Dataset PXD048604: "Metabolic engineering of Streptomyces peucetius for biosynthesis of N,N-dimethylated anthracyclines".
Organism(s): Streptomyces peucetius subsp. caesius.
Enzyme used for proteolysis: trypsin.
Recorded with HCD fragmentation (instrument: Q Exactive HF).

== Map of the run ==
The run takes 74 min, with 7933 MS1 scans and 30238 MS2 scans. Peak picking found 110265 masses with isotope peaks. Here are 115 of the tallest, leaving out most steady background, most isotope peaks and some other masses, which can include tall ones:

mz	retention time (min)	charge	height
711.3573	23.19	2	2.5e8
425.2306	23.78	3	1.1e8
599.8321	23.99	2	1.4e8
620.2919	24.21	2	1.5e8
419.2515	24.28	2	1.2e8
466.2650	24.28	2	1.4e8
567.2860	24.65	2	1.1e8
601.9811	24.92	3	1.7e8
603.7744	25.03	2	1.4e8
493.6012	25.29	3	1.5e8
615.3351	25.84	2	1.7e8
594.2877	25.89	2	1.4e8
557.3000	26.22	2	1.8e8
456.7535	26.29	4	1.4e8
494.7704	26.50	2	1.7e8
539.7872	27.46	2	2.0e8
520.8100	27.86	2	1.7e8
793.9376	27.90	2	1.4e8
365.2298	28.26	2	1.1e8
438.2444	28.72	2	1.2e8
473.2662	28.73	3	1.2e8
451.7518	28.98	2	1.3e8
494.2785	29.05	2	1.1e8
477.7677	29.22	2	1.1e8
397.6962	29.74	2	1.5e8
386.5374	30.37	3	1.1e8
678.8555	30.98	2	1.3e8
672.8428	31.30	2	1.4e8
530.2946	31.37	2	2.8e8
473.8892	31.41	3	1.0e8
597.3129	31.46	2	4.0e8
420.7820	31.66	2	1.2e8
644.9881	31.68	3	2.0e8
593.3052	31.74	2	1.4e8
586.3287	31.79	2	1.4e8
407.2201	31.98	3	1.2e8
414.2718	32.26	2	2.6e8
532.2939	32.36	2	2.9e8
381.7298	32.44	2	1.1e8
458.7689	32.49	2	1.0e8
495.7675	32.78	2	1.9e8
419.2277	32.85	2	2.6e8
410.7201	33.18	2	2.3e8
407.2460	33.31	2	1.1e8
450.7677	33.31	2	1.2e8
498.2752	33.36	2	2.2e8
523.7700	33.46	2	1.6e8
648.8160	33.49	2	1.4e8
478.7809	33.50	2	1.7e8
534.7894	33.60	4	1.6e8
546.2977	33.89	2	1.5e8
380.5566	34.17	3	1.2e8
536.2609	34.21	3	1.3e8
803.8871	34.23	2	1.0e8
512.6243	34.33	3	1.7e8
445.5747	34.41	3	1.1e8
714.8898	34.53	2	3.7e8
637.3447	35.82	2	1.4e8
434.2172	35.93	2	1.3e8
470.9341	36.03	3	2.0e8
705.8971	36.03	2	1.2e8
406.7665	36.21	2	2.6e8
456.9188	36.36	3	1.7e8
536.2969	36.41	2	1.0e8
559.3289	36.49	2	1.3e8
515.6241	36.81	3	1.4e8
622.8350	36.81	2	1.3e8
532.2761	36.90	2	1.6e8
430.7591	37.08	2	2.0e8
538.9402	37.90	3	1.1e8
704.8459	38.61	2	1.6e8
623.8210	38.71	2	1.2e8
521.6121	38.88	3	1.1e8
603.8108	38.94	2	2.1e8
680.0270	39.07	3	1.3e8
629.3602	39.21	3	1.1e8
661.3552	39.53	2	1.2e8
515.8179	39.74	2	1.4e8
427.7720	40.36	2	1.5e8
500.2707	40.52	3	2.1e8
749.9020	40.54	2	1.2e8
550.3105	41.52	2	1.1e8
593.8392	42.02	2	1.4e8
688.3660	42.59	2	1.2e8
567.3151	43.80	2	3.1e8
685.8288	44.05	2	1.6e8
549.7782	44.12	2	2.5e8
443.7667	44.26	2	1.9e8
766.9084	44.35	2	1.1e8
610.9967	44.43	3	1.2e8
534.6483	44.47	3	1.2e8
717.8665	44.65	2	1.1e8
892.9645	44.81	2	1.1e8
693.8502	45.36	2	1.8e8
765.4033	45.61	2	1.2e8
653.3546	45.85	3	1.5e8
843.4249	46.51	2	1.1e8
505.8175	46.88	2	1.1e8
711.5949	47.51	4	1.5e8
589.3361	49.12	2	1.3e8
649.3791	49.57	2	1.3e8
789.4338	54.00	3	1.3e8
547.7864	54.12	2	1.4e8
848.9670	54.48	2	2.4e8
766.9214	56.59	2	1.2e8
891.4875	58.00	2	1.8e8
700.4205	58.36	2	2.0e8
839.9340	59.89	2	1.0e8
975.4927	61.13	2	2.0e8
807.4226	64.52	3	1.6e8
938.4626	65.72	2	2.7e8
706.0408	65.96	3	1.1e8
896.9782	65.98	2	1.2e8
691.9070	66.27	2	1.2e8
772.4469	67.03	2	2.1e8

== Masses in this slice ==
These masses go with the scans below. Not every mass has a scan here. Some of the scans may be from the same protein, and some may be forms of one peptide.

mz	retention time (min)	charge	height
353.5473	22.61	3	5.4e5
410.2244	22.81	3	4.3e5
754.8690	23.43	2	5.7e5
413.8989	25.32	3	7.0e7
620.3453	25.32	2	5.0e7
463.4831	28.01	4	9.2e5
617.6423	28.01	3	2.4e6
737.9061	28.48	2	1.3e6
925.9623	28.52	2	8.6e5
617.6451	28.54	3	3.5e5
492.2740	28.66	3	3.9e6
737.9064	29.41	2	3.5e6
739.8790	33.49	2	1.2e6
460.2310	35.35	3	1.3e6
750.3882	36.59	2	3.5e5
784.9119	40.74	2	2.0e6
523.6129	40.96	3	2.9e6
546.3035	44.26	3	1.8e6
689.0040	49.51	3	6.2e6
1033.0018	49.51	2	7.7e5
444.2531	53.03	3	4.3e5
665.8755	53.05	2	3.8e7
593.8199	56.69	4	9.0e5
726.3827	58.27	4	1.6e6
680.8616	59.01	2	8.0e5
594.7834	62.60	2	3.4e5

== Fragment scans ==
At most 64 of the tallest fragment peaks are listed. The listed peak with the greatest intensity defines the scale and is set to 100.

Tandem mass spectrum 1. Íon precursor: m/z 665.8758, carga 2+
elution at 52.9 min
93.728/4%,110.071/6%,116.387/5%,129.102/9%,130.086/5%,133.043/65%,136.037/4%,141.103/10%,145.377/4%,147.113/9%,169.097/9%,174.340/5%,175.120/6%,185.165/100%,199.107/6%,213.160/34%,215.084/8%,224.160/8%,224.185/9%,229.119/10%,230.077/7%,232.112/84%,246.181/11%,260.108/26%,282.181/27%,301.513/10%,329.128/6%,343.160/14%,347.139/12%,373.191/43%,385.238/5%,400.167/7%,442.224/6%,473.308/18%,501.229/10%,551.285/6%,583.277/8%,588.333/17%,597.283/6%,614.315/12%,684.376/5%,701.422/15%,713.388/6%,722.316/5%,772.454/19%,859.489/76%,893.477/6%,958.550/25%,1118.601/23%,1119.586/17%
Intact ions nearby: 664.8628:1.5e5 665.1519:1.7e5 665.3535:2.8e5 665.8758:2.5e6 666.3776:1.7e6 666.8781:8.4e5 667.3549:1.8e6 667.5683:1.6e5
Match: LVC[+57.0215]VSAIDNLVK
Confidence: 0.99
Fragment matches:
129.10,y1-H2O
130.09,y1-NH3
133.04,imm(C(cam))
147.11,y1
185.17,a2
213.16,b2
229.12,int. ID
230.08,int. DN
232.11,int. VC[+57.0215]-CO
246.18,y2
260.11,int. VC[+57.0215]
329.13,int. C[+57.0215]VS-H2O
343.16,int. IDN
347.14,int. C[+57.0215]VS
373.19,b3
473.31,y4
551.29,y10-NH3++
588.33,y5
701.42,y6
772.45,y7
859.49,y8
958.55,y9

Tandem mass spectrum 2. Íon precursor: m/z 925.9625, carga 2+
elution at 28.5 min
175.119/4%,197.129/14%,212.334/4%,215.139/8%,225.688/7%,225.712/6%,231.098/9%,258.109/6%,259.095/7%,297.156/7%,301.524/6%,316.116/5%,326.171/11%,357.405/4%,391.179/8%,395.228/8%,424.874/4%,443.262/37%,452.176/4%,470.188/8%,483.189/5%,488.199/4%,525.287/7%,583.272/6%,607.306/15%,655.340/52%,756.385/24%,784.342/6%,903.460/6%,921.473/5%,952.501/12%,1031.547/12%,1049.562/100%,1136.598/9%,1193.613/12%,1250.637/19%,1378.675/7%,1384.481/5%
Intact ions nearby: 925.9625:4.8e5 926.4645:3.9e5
Match: ITEEGAGGSPPVTPN[+0.9840]GPAAK
Confidence: 0.98
Fragment matches:
197.13,b2-H2O
215.14,b2
231.10,int. TE
258.11,int. EGA
297.16,int. GPAA
316.12,int. EEG
326.17,b3-H2O
395.23,int. PPVT
443.26,y5
525.29,y11++
583.27,b6-H2O
607.31,int. PPVTPN[+0.9840]
655.34,y7
756.39,y8
784.34,b9-H2O
952.50,y10
1031.55,y11-H2O
1049.56,y11
1136.60,y12
1193.61,y13
1250.64,y14
1378.68,y16

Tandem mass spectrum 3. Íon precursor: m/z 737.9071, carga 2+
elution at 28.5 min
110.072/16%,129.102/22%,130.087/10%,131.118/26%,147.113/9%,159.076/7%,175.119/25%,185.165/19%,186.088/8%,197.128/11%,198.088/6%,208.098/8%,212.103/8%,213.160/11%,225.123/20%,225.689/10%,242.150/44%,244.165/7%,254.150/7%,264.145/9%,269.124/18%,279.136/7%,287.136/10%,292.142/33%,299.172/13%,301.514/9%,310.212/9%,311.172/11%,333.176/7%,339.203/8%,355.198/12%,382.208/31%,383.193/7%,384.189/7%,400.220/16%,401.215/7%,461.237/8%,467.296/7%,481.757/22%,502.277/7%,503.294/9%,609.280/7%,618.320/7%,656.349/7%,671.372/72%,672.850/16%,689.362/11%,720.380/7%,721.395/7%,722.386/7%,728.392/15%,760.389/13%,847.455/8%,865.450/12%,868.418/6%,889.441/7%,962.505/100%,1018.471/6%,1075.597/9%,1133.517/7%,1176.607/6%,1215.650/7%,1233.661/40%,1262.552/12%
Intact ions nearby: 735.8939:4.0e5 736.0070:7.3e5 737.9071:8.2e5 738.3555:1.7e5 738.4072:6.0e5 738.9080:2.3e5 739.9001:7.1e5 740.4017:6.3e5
Match: IQGTIPH[+57.0215]PIQGEK
Confidence: 0.75
Could also be: something unlisted (0.25)
Source protein: Small ribosomal subunit protein uS5 (rpsE, A0ABY6IA55), if the peptide is right
Fragment matches:
110.07,imm(H)
129.10,y1-H2O
130.09,y1-NH3
147.11,y1
159.08,int. GT
186.09,int. QG
225.12,b2-NH3
242.15,b2
264.15,int. PH[+57.0215]-CO
269.12,int. QGT-H2O
287.14,int. QGT
292.14,int. PH[+57.0215]
299.17,b3
333.18,y3
339.20,int. PIQ
382.21,b4-H2O
383.19,b4-NH3
400.22,b4
461.24,y4
481.76,y8++
502.28,int. IPH[+57.0215]P
671.37,y6
672.85,y12-NH3++
865.45,y7
962.51,y8
1075.60,y9
1215.65,y11-H2O
1233.66,y11

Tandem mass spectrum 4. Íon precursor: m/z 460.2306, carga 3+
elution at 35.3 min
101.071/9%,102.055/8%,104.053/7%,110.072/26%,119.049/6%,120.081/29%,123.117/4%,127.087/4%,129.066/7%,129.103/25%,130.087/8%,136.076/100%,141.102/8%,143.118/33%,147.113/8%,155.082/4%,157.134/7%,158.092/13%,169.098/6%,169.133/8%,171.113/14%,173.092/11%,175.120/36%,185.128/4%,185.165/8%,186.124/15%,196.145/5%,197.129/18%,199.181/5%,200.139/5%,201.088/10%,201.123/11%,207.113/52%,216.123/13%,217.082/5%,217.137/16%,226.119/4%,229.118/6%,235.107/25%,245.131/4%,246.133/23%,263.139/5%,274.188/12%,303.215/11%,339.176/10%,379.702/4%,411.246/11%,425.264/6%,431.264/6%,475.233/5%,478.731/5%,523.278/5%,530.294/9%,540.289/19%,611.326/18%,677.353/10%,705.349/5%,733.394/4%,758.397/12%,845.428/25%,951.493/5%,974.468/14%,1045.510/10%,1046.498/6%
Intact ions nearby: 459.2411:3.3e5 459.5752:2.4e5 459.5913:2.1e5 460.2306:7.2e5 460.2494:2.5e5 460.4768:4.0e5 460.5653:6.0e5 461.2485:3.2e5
Match: VAYAESFAEHVR
Confidence: 0.99
Source protein: Flp pilus assembly protein CpaB (cpaB, A0ABY6IDW2)
Fragment matches:
102.06,imm(E)
110.07,imm(H)
120.08,imm(F)
136.08,imm(Y)
143.12,a2
158.09,y1-NH3
171.11,b2
173.09,int. AE-CO
175.12,y1
201.09,int. AE
207.11,int. AY-CO
217.08,int. ES
235.11,int. AY
274.19,y2
379.70,y6++
411.25,y3
478.73,y8-H2O++
540.29,y4
611.33,y5
758.40,y6
845.43,y7
974.47,y8
1045.51,y9

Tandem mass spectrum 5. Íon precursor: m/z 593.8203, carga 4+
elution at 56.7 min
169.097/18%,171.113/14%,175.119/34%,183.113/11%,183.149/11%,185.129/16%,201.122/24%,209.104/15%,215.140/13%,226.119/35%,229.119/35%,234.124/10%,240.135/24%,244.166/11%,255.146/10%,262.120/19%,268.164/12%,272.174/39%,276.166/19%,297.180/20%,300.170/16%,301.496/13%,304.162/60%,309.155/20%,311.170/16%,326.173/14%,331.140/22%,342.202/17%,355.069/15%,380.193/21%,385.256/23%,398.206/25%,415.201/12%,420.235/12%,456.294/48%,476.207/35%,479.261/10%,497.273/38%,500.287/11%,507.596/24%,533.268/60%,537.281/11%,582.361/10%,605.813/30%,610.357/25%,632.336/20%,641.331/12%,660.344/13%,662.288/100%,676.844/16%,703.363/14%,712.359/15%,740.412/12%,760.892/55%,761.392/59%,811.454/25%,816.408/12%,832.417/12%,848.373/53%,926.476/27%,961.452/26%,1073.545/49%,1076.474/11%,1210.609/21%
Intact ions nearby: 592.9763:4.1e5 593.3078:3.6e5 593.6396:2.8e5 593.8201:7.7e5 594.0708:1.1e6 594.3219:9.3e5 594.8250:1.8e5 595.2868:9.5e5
Match: IPGATAVLEPAAAHFDAFHALPR
Confidence: 0.99
Source protein: Alpha/beta hydrolase (OGH68_07445, A0ABY6I5Q7)
Fragment matches:
175.12,y1
183.15,a2
226.12,int. PGA
240.14,int. PAA
255.15,y2-NH3
268.16,b3
272.17,y2
297.18,y5++
311.17,int. PAAA
342.20,int. VLE
385.26,y3
398.21,int. PGATA
456.29,y4
497.27,int. PGATAV
507.60,y14+++
537.28,y9++
582.36,a7
605.81,y10++
610.36,b7
641.33,y11++
676.84,y12++
703.36,y13-H2O++
712.36,y13++
740.41,y6
760.89,y14++
761.39,y14++ isotope
811.45,y7
816.41,y15-H2O++
926.48,y8
1073.55,y9
1210.61,y10

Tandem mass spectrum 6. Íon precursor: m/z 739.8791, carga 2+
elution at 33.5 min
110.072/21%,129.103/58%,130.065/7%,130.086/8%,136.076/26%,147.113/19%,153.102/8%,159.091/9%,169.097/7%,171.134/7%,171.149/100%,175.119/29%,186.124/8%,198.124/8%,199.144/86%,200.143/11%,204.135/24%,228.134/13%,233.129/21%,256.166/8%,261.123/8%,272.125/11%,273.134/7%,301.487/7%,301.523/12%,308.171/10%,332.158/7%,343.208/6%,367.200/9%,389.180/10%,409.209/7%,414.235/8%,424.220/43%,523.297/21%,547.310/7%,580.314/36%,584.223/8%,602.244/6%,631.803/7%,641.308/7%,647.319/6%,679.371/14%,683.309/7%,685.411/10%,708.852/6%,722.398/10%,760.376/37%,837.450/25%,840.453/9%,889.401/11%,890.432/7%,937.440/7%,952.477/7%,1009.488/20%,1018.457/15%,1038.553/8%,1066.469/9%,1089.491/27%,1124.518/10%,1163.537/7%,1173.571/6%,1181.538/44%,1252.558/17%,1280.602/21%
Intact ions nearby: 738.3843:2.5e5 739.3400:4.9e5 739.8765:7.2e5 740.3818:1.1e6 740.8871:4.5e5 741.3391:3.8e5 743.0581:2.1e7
Match: VVVGDGDGTVGVGYGK
Confidence: 0.99
Source protein: Small ribosomal subunit protein uS5 (rpsE, A0ABY6IA55)
Fragment matches:
129.10,y1-H2O
130.09,y1-NH3
136.08,imm(Y)
147.11,y1
171.15,a2
186.12,y2-H2O
199.14,b2
204.14,y2
256.17,int. VVG
272.13,int. VGD
367.20,y3
424.22,y4
523.30,y5
580.31,y6
631.80,y14-H2O++
679.37,y7
837.45,y9
952.48,y10
1009.49,y11
1124.52,y12
1163.54,y13-H2O
1181.54,y13
1280.60,y14

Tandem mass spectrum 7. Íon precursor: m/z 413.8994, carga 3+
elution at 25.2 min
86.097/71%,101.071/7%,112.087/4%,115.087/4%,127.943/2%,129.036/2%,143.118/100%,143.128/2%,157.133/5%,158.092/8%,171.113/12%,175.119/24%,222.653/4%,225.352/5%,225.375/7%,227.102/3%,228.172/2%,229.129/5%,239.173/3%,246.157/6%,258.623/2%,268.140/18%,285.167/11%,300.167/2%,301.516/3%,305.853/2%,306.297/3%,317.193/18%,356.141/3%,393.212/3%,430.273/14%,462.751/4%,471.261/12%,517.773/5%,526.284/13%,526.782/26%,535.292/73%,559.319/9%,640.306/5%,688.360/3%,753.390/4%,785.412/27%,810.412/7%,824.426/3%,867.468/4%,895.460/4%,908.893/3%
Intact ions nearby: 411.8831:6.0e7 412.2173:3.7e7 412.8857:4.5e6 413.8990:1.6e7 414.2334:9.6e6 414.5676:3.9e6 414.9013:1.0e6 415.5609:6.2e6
Match: GLQRPEEIAAR
Confidence: 0.99
Source protein: Small ribosomal subunit protein uS5 (rpsE, A0ABY6IA55)
Fragment matches:
86.10,imm(L/I)
101.07,imm(Q)
112.09,imm(R-NH3)
143.12,a2
158.09,y1-NH3
171.11,b2
175.12,y1
227.10,int. PE
229.13,y2-NH3
246.16,y2
285.17,int. QR
300.17,y3-NH3
317.19,y3
393.21,y7++
430.27,y4
462.75,y8-NH3++
471.26,y8++
526.28,y9-H2O++
526.78,y9-NH3++
535.29,y9++
559.32,y5
688.36,y6
785.41,y7
810.41,b7

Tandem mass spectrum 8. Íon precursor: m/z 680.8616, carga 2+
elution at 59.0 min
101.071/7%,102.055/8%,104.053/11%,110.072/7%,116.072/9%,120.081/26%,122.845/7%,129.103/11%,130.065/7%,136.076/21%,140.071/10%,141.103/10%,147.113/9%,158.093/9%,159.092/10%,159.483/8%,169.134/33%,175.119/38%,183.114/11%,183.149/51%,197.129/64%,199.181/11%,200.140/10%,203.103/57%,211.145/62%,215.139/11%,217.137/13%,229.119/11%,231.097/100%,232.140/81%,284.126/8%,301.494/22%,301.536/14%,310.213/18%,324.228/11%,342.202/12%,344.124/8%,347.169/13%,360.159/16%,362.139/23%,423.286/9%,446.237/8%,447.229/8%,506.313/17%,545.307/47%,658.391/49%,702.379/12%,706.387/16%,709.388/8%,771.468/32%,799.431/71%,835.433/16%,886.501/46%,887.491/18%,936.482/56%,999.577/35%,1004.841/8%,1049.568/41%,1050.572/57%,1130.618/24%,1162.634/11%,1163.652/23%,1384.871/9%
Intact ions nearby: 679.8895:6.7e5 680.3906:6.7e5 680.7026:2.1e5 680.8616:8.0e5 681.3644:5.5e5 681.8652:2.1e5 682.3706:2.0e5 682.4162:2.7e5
Match: TEMLDLIVVDGR
Confidence: 0.99
Fragment matches:
102.06,imm(E)
104.05,imm(M)
158.09,y1-NH3
175.12,y1
203.10,a2
231.10,b2
232.14,y2
342.20,int. LDL
344.12,b3-H2O
347.17,y3
360.16,int. MLD
362.14,b3
446.24,y4
545.31,y5
658.39,y6
771.47,y7
886.50,y8
999.58,y9
1130.62,y10
Probably mixed in: VPIITEAEFLAR [z=2] - b2 197.13, b3 310.21, y4 506.31, y6 706.39, y7 835.43, y8 936.48, y9 1049.57

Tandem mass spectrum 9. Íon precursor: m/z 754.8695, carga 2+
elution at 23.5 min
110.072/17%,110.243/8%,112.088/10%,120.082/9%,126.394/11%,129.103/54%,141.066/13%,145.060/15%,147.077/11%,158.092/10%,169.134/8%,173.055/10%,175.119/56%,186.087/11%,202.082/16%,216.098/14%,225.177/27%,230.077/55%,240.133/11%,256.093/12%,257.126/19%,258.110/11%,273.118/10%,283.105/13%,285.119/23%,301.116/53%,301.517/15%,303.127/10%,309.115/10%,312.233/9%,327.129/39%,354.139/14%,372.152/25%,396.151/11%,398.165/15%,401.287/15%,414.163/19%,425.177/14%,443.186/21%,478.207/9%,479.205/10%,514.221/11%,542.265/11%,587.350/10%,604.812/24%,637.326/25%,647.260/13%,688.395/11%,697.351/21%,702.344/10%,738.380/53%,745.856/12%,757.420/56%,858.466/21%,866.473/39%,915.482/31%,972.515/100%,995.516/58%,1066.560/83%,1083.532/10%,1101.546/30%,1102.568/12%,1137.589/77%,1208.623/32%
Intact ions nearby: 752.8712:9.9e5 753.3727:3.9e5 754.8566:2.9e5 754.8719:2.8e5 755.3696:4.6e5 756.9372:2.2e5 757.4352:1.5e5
Match: DGGAAAAEKTAYVER
Confidence: 0.99
Source protein: Small ribosomal subunit protein uS5 (rpsE, A0ABY6IA55)
Fragment matches:
112.09,imm(R-NH3)
145.06,a2
158.09,y1-NH3
173.06,b2
175.12,y1
186.09,int. GGA
202.08,a3
230.08,b3
257.13,int. GGAA
273.12,a4
283.11,b4-H2O
301.12,b4
354.14,b5-H2O
372.15,b5
425.18,b6-H2O
443.19,b6
514.22,b7
604.81,y11++
637.33,y5
697.35,y14++
738.38,y6
745.86,prec-H2O++
866.47,y7
995.52,y8
1066.56,y9
1137.59,y10
1208.62,y11

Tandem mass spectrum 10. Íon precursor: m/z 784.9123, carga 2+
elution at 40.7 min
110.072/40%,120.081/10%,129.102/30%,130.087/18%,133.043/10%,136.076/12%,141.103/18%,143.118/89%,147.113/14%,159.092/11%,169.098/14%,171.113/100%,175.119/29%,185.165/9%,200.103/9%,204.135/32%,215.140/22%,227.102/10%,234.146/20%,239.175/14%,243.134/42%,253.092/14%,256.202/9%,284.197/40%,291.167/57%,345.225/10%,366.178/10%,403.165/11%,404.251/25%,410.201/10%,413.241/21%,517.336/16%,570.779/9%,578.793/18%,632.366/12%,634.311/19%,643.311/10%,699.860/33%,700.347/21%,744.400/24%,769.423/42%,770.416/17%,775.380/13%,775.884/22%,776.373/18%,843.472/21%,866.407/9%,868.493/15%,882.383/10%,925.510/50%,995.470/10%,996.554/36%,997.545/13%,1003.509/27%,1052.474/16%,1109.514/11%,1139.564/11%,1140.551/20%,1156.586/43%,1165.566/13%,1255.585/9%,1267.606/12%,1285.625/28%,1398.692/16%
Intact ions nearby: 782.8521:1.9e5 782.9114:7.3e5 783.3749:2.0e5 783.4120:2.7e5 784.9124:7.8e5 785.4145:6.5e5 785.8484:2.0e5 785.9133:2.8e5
Match: no confident match

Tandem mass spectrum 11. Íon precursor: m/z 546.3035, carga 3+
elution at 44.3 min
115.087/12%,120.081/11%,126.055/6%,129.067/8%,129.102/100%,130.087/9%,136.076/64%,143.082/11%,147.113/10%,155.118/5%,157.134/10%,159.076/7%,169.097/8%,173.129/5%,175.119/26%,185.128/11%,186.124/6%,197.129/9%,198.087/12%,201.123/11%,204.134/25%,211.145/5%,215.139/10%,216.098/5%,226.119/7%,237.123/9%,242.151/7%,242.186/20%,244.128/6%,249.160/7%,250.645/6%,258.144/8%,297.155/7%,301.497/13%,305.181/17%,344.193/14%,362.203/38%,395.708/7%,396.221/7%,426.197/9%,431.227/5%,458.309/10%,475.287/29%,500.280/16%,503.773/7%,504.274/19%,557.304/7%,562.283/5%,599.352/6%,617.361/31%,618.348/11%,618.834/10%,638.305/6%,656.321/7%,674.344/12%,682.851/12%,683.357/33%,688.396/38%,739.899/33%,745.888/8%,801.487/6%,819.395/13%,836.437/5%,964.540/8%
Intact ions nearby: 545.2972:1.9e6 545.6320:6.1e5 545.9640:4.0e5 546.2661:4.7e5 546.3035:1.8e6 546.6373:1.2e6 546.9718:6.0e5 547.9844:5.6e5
Match: QSLDKTYLAAALGTGK
Confidence: 0.99
Fragment matches:
129.10,y1-H2O
130.09,y1-NH3
136.08,imm(Y)
147.11,y1
186.12,y2-H2O
198.09,b2-H2O
204.13,y2
216.10,b2
242.15,int. ALG
305.18,y3
344.19,y4-H2O
362.20,y4
426.20,b4-H2O
475.29,y5
599.35,y7-H2O
617.36,y7
656.32,b6-NH3
688.40,y8
745.89,b15++
801.49,y9
819.40,b7-NH3
964.54,y10

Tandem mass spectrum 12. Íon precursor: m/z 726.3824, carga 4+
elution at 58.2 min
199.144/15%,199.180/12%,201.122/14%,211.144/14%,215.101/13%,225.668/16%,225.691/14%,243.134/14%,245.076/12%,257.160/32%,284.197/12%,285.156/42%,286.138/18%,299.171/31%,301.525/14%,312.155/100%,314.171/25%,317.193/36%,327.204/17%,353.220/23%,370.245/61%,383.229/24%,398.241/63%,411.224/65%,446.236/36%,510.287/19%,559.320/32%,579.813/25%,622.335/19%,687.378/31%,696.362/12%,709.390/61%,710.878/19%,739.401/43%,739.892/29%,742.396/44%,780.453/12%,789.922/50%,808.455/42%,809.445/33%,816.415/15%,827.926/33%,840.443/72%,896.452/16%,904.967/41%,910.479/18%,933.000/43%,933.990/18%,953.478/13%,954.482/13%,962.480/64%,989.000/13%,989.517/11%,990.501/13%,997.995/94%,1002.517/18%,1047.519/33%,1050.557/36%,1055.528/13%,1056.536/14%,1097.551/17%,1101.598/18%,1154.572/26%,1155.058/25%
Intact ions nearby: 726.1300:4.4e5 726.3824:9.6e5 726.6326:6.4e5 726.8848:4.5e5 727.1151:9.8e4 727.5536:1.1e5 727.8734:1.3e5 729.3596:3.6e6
Match: LAGGVPVDVVADETTGYRVSVEQLEAAR at M+1
Confidence: 0.99
Fragment matches:
199.14,int. VV
215.10,int. VD
243.13,int. LE
245.08,int. DE
285.16,int. AGGV
286.14,int. VAD
299.17,b4
312.16,int. PVD
314.17,int. VDV
317.19,y3
353.22,int. GVPV
370.25,a5
398.24,b5
411.22,int. VPVD
446.24,y4
559.32,y5
687.38,y6
709.39,b8
710.88,y12++
739.40,y13++
789.92,y14++
808.46,b9
816.42,y7
840.44,y15++
896.45,y16-NH3++
904.97,y16++
953.48,y17-H2O++
962.48,y17++
989.00,y18-H2O++
998.00,y18++
1002.52,y9
1047.52,y19++
1101.60,y10
1154.57,y21++

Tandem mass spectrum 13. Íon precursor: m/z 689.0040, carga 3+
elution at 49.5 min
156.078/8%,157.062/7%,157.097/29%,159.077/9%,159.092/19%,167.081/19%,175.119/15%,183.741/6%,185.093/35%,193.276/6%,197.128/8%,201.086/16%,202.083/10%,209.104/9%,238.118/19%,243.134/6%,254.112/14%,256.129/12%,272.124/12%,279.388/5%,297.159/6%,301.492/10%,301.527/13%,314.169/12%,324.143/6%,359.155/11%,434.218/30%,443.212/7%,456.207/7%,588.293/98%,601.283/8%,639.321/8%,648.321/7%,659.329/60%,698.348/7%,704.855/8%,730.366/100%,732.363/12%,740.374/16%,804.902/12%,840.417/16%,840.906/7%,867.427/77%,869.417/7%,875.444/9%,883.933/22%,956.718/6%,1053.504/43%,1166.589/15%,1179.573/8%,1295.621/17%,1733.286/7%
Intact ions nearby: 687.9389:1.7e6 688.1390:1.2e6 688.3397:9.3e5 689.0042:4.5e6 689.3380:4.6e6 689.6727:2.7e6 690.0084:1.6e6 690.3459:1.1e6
Match: GGSPSAEAIELWHAAPGC[+57.0215]VR
Confidence: 0.99
Fragment matches:
157.10,int. SP-CO
159.08,int. SA
159.09,imm(W)
167.08,int. SP-H2O
175.12,y1
185.09,int. SP
201.09,int. AE
202.08,b3
209.10,int. HA
238.12,int. PSA-H2O
243.13,int. IE
254.11,int. SPS-H2O
256.13,int. PSA
272.12,int. SPS
314.17,int. EAI
324.14,int. WH
359.16,int. SAEA
434.22,y3
443.21,int. EAIE
456.21,int. PSAEA
588.29,y5
639.32,y11-H2O++
648.32,y11++
659.33,y6
704.86,y12++
730.37,y7
740.37,y13++
804.90,y14++
840.42,y15++
867.43,y8
883.93,y16++
1053.50,y9
1166.59,y10
1295.62,y11

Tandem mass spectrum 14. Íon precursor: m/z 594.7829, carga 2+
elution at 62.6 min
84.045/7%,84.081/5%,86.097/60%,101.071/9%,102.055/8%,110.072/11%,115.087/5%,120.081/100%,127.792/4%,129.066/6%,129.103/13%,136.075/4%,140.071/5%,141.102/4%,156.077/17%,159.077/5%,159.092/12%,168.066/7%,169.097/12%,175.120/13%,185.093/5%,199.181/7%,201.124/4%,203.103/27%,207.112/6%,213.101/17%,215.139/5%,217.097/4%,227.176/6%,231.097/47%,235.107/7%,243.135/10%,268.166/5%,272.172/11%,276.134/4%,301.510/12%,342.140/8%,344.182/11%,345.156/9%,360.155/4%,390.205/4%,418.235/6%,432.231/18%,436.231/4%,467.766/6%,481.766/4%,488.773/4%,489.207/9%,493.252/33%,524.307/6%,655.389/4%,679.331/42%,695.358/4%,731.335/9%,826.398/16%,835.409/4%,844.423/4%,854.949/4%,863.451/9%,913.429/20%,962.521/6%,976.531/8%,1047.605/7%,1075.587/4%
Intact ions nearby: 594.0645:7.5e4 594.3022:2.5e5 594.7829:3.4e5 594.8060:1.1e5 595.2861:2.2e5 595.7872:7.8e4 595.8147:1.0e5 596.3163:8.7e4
Match: GAFSFWGGFGR
Confidence: 0.99
Fragment matches:
101.07,a2
120.08,imm(F)
129.07,b2
159.09,imm(W)
175.12,y1
276.13,b3
345.16,b4-H2O
436.23,y4
493.25,y5
679.33,y6
826.40,y7
913.43,y8
Probably mixed in: TELLELFEGH [z=2] - y1 156.08, b2 231.10, y3 342.14, b3 344.18, y4 489.21, y6 731.34, y7 844.42

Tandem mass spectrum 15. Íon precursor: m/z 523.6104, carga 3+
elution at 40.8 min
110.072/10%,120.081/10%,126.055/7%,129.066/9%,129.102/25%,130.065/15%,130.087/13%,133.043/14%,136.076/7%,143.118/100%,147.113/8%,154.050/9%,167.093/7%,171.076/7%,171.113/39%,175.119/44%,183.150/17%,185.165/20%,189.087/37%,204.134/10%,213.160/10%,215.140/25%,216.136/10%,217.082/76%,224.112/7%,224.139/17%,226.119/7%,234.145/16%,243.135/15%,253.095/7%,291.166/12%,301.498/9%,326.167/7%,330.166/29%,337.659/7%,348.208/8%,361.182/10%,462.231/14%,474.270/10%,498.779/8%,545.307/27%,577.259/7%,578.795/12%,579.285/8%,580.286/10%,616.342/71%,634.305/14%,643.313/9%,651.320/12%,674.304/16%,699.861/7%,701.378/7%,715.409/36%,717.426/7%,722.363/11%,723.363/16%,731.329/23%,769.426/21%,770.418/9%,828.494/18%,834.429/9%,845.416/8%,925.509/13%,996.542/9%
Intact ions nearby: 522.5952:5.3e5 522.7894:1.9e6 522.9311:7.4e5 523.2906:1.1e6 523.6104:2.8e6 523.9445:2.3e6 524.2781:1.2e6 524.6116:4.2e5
Match: AVLEC[+57.0215]AGVH[+57.0215]DILSK
Confidence: 0.60
Could also be: AVLEC[+57.0215]AGVHD[+57.0215]ILSK (0.15); something unlisted (0.25)
Source protein: Small ribosomal subunit protein uS5 (rpsE, A0ABY6IA55), if the peptide is right
Fragment matches (top candidate):
110.07,imm(H)
129.10,y1-H2O
130.09,y1-NH3
133.04,imm(C(cam))
143.12,a2
147.11,y1
171.11,b2
216.14,y2-H2O
234.15,y2
498.78,y9++
578.80,y10++
634.31,y11-H2O++
643.31,y11++
699.86,y12++
769.43,y6
925.51,y8
996.54,y9

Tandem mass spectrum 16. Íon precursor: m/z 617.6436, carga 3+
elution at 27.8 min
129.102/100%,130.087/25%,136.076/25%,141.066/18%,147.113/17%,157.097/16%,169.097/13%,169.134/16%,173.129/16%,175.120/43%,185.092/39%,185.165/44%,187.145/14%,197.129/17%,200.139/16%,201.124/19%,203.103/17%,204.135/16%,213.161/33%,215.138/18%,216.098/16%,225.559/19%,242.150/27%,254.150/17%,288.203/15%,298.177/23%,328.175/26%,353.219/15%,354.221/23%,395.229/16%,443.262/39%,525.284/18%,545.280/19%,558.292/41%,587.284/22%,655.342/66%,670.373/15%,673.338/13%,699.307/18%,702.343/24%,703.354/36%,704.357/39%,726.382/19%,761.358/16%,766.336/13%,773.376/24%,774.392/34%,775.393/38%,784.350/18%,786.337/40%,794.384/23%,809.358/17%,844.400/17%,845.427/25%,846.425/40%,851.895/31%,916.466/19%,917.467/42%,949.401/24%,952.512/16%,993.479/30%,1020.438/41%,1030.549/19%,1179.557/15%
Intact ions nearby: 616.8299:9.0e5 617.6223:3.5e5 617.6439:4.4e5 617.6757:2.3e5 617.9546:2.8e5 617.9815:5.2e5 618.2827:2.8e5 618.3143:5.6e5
Same neutral mass as scan 2, at another charge. Recurring here: scan 2's b2, y5, y7, y10 and y11++.
Match: ITEEGAGGSPPVTPN[+0.9840]GPAAK
Confidence: 0.90
Fragment matches:
129.10,y1-H2O
130.09,y1-NH3
147.11,y1
187.15,a2
197.13,b2-H2O
200.14,y2-H2O
201.12,y2-NH3
215.14,b2
298.18,int. PVT
328.18,y7++
395.23,int. PPVT
443.26,y5
525.28,y11++
558.29,y6
655.34,y7
784.35,b9-H2O
952.51,y10

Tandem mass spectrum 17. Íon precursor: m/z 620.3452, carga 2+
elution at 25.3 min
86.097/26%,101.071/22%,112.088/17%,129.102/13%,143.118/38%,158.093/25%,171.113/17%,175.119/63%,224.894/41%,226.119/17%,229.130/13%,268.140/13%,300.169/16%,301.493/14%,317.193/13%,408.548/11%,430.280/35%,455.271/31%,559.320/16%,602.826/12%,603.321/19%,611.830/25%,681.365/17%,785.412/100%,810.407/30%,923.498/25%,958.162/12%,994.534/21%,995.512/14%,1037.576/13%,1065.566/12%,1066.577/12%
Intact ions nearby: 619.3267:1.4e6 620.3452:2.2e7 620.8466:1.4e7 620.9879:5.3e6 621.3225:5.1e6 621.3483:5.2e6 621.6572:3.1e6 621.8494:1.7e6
The same neutral mass as scan 7, in a different charge state and at about the same time. The peaks in common include scan 7's b2, b7, y1, y3, y4, y5 and y7.
Match: GLQRPEEIAAR
Confidence: 0.99
Source protein: Small ribosomal subunit protein uS5 (rpsE, A0ABY6IA55)
Fragment matches:
86.10,imm(L/I)
101.07,imm(Q)
112.09,imm(R-NH3)
143.12,a2
158.09,y1-NH3
171.11,b2
175.12,y1
229.13,y2-NH3
300.17,y3-NH3
317.19,y3
430.28,y4
455.27,b4
559.32,y5
611.83,prec-NH3++
681.37,b6
785.41,y7
810.41,b7
923.50,b8
994.53,b9
1037.58,a10
1065.57,b10
1066.58,b10 isotope

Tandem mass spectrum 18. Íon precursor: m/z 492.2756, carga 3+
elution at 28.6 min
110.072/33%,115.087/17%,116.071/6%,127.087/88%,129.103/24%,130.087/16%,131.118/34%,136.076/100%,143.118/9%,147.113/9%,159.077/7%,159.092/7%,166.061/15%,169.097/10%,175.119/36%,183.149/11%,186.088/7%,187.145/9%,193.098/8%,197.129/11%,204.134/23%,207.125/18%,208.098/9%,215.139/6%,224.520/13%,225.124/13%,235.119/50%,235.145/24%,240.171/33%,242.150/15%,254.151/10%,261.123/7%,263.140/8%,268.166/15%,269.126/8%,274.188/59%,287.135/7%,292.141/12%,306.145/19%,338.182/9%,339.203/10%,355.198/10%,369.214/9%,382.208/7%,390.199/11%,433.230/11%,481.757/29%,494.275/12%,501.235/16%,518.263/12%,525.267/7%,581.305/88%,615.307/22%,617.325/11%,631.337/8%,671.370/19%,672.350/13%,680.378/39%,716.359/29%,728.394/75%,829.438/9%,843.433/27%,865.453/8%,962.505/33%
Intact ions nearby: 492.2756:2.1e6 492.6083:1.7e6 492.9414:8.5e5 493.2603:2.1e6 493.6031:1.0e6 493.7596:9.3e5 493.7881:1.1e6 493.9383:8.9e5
Match: IQGTIPHPIQGE[+57.0215]K
Confidence: 0.70
Could also be: something unlisted (0.30)
Source protein: Small ribosomal subunit protein uS5 (rpsE, A0ABY6IA55), if the peptide is right
Fragment matches:
110.07,imm(H)
129.10,y1-H2O
130.09,y1-NH3
147.11,y1
225.12,b2-NH3
242.15,b2
269.13,int. QGT-H2O
287.14,int. QGT
339.20,int. PIQ
369.21,int. GTIP
382.21,b4-H2O
390.20,y3
433.23,y7++
481.76,y8++
501.24,y4-NH3
518.26,y4
631.34,y5
728.39,y6
865.45,y7
962.51,y8

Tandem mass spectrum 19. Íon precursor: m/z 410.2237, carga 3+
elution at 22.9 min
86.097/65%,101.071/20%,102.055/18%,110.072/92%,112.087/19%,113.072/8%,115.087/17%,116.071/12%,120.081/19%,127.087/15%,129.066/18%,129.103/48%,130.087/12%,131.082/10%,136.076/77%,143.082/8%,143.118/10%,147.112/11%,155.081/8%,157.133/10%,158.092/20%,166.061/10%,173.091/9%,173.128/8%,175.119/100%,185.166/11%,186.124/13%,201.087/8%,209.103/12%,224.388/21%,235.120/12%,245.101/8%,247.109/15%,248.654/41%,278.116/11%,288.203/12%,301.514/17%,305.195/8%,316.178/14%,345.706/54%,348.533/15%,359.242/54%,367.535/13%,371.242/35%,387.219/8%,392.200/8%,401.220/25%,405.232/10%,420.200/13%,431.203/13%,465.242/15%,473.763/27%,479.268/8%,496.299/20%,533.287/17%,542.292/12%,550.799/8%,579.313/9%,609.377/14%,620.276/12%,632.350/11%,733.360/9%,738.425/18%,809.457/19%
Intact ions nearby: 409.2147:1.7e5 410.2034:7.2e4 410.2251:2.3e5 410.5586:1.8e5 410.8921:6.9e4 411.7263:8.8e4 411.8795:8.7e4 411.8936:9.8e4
Match: AGGPHAEIHALR
Confidence: 0.99
Source protein: Riboflavin biosynthesis protein RibD (ribD, A0ABY6I236)
Fragment matches:
86.10,imm(L/I)
101.07,a2
102.06,imm(E)
110.07,imm(H)
112.09,imm(R-NH3)
127.09,int. GP-CO
129.07,b2
155.08,int. GP
158.09,a3
173.09,int. AE-CO
175.12,y1
201.09,int. AE
209.10,int. HA
235.12,int. PH
248.65,y4++
288.20,y2
305.20,y5++
359.24,y3
367.54,y10+++
405.23,y7++
420.20,b5
465.24,y8-NH3++
473.76,y8++
479.27,y4-NH3
496.30,y4
542.29,y10-NH3++
550.80,y10++
579.31,y11++
609.38,y5
620.28,b7
733.36,b8
738.43,y6
809.46,y7

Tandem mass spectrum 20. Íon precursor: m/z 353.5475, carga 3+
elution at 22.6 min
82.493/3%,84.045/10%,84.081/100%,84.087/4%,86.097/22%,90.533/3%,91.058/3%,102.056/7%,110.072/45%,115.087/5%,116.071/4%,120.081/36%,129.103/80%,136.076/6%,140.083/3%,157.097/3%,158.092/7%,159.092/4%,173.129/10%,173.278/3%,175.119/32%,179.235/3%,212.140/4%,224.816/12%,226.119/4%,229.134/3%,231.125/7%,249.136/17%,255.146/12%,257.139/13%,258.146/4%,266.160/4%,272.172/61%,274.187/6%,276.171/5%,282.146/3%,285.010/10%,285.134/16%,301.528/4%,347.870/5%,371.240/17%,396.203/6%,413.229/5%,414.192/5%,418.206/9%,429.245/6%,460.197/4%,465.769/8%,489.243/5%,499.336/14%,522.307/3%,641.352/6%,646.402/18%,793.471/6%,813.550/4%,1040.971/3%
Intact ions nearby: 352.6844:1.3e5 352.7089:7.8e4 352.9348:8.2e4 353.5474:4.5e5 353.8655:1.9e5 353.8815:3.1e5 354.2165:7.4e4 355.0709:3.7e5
Match: KHFFKVPR
Confidence: 0.99
Source protein: Small ribosomal subunit protein uS5 (rpsE, A0ABY6IA55)
Fragment matches:
84.08,imm(K-NH3)
110.07,imm(H)
120.08,imm(F)
158.09,y1-NH3
175.12,y1
249.14,b2-NH3
255.15,y2-NH3
257.14,int. HF-CO
266.16,b2
272.17,y2
276.17,int. FK
285.13,int. HF
347.87,prec-NH3+++
371.24,y3
396.20,b3-NH3
413.23,b3
465.77,y7++
499.34,y4
522.31,int. FFKV
646.40,y5
793.47,y6

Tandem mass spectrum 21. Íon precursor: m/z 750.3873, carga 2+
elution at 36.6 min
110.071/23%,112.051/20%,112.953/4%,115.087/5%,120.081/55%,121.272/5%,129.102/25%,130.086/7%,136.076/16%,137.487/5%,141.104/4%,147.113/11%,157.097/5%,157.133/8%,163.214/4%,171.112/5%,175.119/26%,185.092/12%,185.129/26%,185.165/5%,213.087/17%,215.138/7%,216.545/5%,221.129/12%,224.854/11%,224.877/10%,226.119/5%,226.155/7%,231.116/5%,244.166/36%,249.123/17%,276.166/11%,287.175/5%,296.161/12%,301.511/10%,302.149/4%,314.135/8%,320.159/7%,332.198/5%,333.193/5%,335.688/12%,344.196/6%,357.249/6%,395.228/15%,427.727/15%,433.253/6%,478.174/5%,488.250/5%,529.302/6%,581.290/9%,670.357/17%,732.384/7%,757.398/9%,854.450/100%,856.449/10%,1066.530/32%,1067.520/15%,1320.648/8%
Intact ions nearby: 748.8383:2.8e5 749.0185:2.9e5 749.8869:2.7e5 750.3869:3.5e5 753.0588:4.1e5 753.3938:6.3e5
Match: LAFTPDPSPQAQAR at M+1
Confidence: 0.99
Fragment matches:
120.08,imm(F)
157.13,a2
175.12,y1
185.13,b2
302.15,int. AFT-H2O
314.14,int. TPD
320.16,int. AFT
332.20,b3
427.73,y8++
757.40,y7
854.45,y8
1066.53,y10

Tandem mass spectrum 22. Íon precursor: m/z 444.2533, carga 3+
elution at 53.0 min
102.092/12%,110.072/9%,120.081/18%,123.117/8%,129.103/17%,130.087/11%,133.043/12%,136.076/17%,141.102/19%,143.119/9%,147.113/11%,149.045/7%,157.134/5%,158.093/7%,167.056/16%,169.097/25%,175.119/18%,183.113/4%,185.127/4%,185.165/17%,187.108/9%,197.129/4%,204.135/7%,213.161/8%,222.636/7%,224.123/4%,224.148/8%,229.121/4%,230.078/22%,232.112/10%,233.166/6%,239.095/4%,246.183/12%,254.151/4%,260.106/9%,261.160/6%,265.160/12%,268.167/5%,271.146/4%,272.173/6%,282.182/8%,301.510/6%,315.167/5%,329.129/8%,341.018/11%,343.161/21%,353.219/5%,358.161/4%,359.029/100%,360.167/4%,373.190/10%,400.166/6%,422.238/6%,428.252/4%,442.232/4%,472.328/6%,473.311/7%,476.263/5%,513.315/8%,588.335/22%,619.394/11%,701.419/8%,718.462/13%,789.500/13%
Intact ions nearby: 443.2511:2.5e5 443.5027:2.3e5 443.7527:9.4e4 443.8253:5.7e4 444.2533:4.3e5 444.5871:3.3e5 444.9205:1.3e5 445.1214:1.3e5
The same neutral mass as scan 1, at another charge and at about the same time. Shared peaks include scan 1's b2, b3, y1, y2, y4, y5 and y6.
Match: LVC[+57.0215]VSAIDNLVK
Confidence: 0.99
Fragment matches:
129.10,y1-H2O
130.09,y1-NH3
133.04,imm(C(cam))
147.11,y1
185.17,a2
213.16,b2
246.18,y2
373.19,b3
473.31,y4
588.34,y5
701.42,y6

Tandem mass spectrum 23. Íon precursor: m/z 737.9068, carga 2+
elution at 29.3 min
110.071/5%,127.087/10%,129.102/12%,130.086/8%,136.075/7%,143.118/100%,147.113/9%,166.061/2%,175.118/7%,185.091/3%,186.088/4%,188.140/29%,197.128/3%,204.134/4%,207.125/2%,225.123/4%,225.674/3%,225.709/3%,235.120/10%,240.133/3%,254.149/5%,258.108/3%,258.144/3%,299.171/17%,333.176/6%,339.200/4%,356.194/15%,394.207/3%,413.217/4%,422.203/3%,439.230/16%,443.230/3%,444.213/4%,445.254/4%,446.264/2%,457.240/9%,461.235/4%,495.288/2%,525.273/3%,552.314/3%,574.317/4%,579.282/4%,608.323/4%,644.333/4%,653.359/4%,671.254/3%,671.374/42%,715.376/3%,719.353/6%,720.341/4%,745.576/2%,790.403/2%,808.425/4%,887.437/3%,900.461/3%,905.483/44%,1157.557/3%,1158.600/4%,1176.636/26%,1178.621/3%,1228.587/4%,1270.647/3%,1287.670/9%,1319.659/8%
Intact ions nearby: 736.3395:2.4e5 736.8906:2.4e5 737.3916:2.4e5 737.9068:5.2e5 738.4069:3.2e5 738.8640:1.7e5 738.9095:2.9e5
Match: [+57.0215]-IQGTIPHPIQGEK
Confidence: 0.75
Could also be: something unlisted (0.25)
Source protein: Small ribosomal subunit protein uS5 (rpsE, A0ABY6IA55), if the peptide is right
Fragment matches:
110.07,imm(H)
129.10,y1-H2O
130.09,y1-NH3
143.12,a1
147.11,y1
186.09,int. QG
207.13,int. PH-CO
235.12,int. PH
258.14,y2-H2O
299.17,b2
333.18,y3
339.20,int. PIQ
356.19,b3
394.21,b7-NH3++
439.23,b4-H2O
444.21,y4-NH3
445.25,int. IPHP
457.24,b4
461.24,y4
552.31,b5-H2O
574.32,y5
644.33,y12-NH3++
653.36,y6-H2O
671.37,y6
808.43,y7
905.48,y8
1176.64,y11
1287.67,y12-NH3

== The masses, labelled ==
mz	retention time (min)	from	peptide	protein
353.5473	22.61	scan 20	KHFFKVPR	rpsE
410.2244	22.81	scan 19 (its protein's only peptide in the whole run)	AGGPHAEIHALR	ribD (rests on one peptide)
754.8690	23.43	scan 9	DGGAAAAEKTAYVER	rpsE
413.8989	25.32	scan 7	GLQRPEEIAAR	rpsE
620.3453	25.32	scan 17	GLQRPEEIAAR	rpsE
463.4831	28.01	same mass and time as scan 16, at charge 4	ITEEGAGGSPPVTPN[+0.9840]GPAAK	-
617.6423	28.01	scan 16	ITEEGAGGSPPVTPN[+0.9840]GPAAK	-
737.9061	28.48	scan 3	IQGTIPH[+57.0215]PIQGEK (uncertain)	rpsE, if the peptide is right
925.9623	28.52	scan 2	ITEEGAGGSPPVTPN[+0.9840]GPAAK	-
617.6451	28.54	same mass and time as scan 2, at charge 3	ITEEGAGGSPPVTPN[+0.9840]GPAAK	-
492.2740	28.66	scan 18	IQGTIPHPIQGE[+57.0215]K (uncertain)	rpsE, if the peptide is right
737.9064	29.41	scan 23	[+57.0215]-IQGTIPHPIQGEK (uncertain)	rpsE, if the peptide is right
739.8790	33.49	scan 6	VVVGDGDGTVGVGYGK	rpsE
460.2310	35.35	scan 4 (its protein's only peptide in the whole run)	VAYAESFAEHVR	cpaB (rests on one peptide)
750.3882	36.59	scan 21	LAFTPDPSPQAQAR at M+1	-
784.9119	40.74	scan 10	unlabelled	-
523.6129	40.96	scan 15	AVLEC[+57.0215]AGVH[+57.0215]DILSK (uncertain)	rpsE, if the peptide is right
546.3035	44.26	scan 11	QSLDKTYLAAALGTGK	-
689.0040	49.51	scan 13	GGSPSAEAIELWHAAPGC[+57.0215]VR	-
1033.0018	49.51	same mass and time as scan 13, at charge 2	GGSPSAEAIELWHAAPGC[+57.0215]VR	-
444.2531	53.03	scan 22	LVC[+57.0215]VSAIDNLVK	-
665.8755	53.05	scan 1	LVC[+57.0215]VSAIDNLVK	-
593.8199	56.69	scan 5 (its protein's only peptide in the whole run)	IPGATAVLEPAAAHFDAFHALPR	Alpha/beta hydrolase (A0ABY6I5Q7) (rests on one peptide)
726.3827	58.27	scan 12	LAGGVPVDVVADETTGYRVSVEQLEAAR at M+1	-
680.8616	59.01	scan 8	TEMLDLIVVDGR	-
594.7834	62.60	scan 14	GAFSFWGGFGR	-

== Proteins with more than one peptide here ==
- Scans 6, 7, 9, 17 and 20: 4 peptides of Small ribosomal subunit protein uS5 (rpsE, A0ABY6IA55). These scans cover residues 23-37, 60-75, 92-99 and 169-179 of its 201 residues. Scans 3, 15, 18 and 23 may belong here too.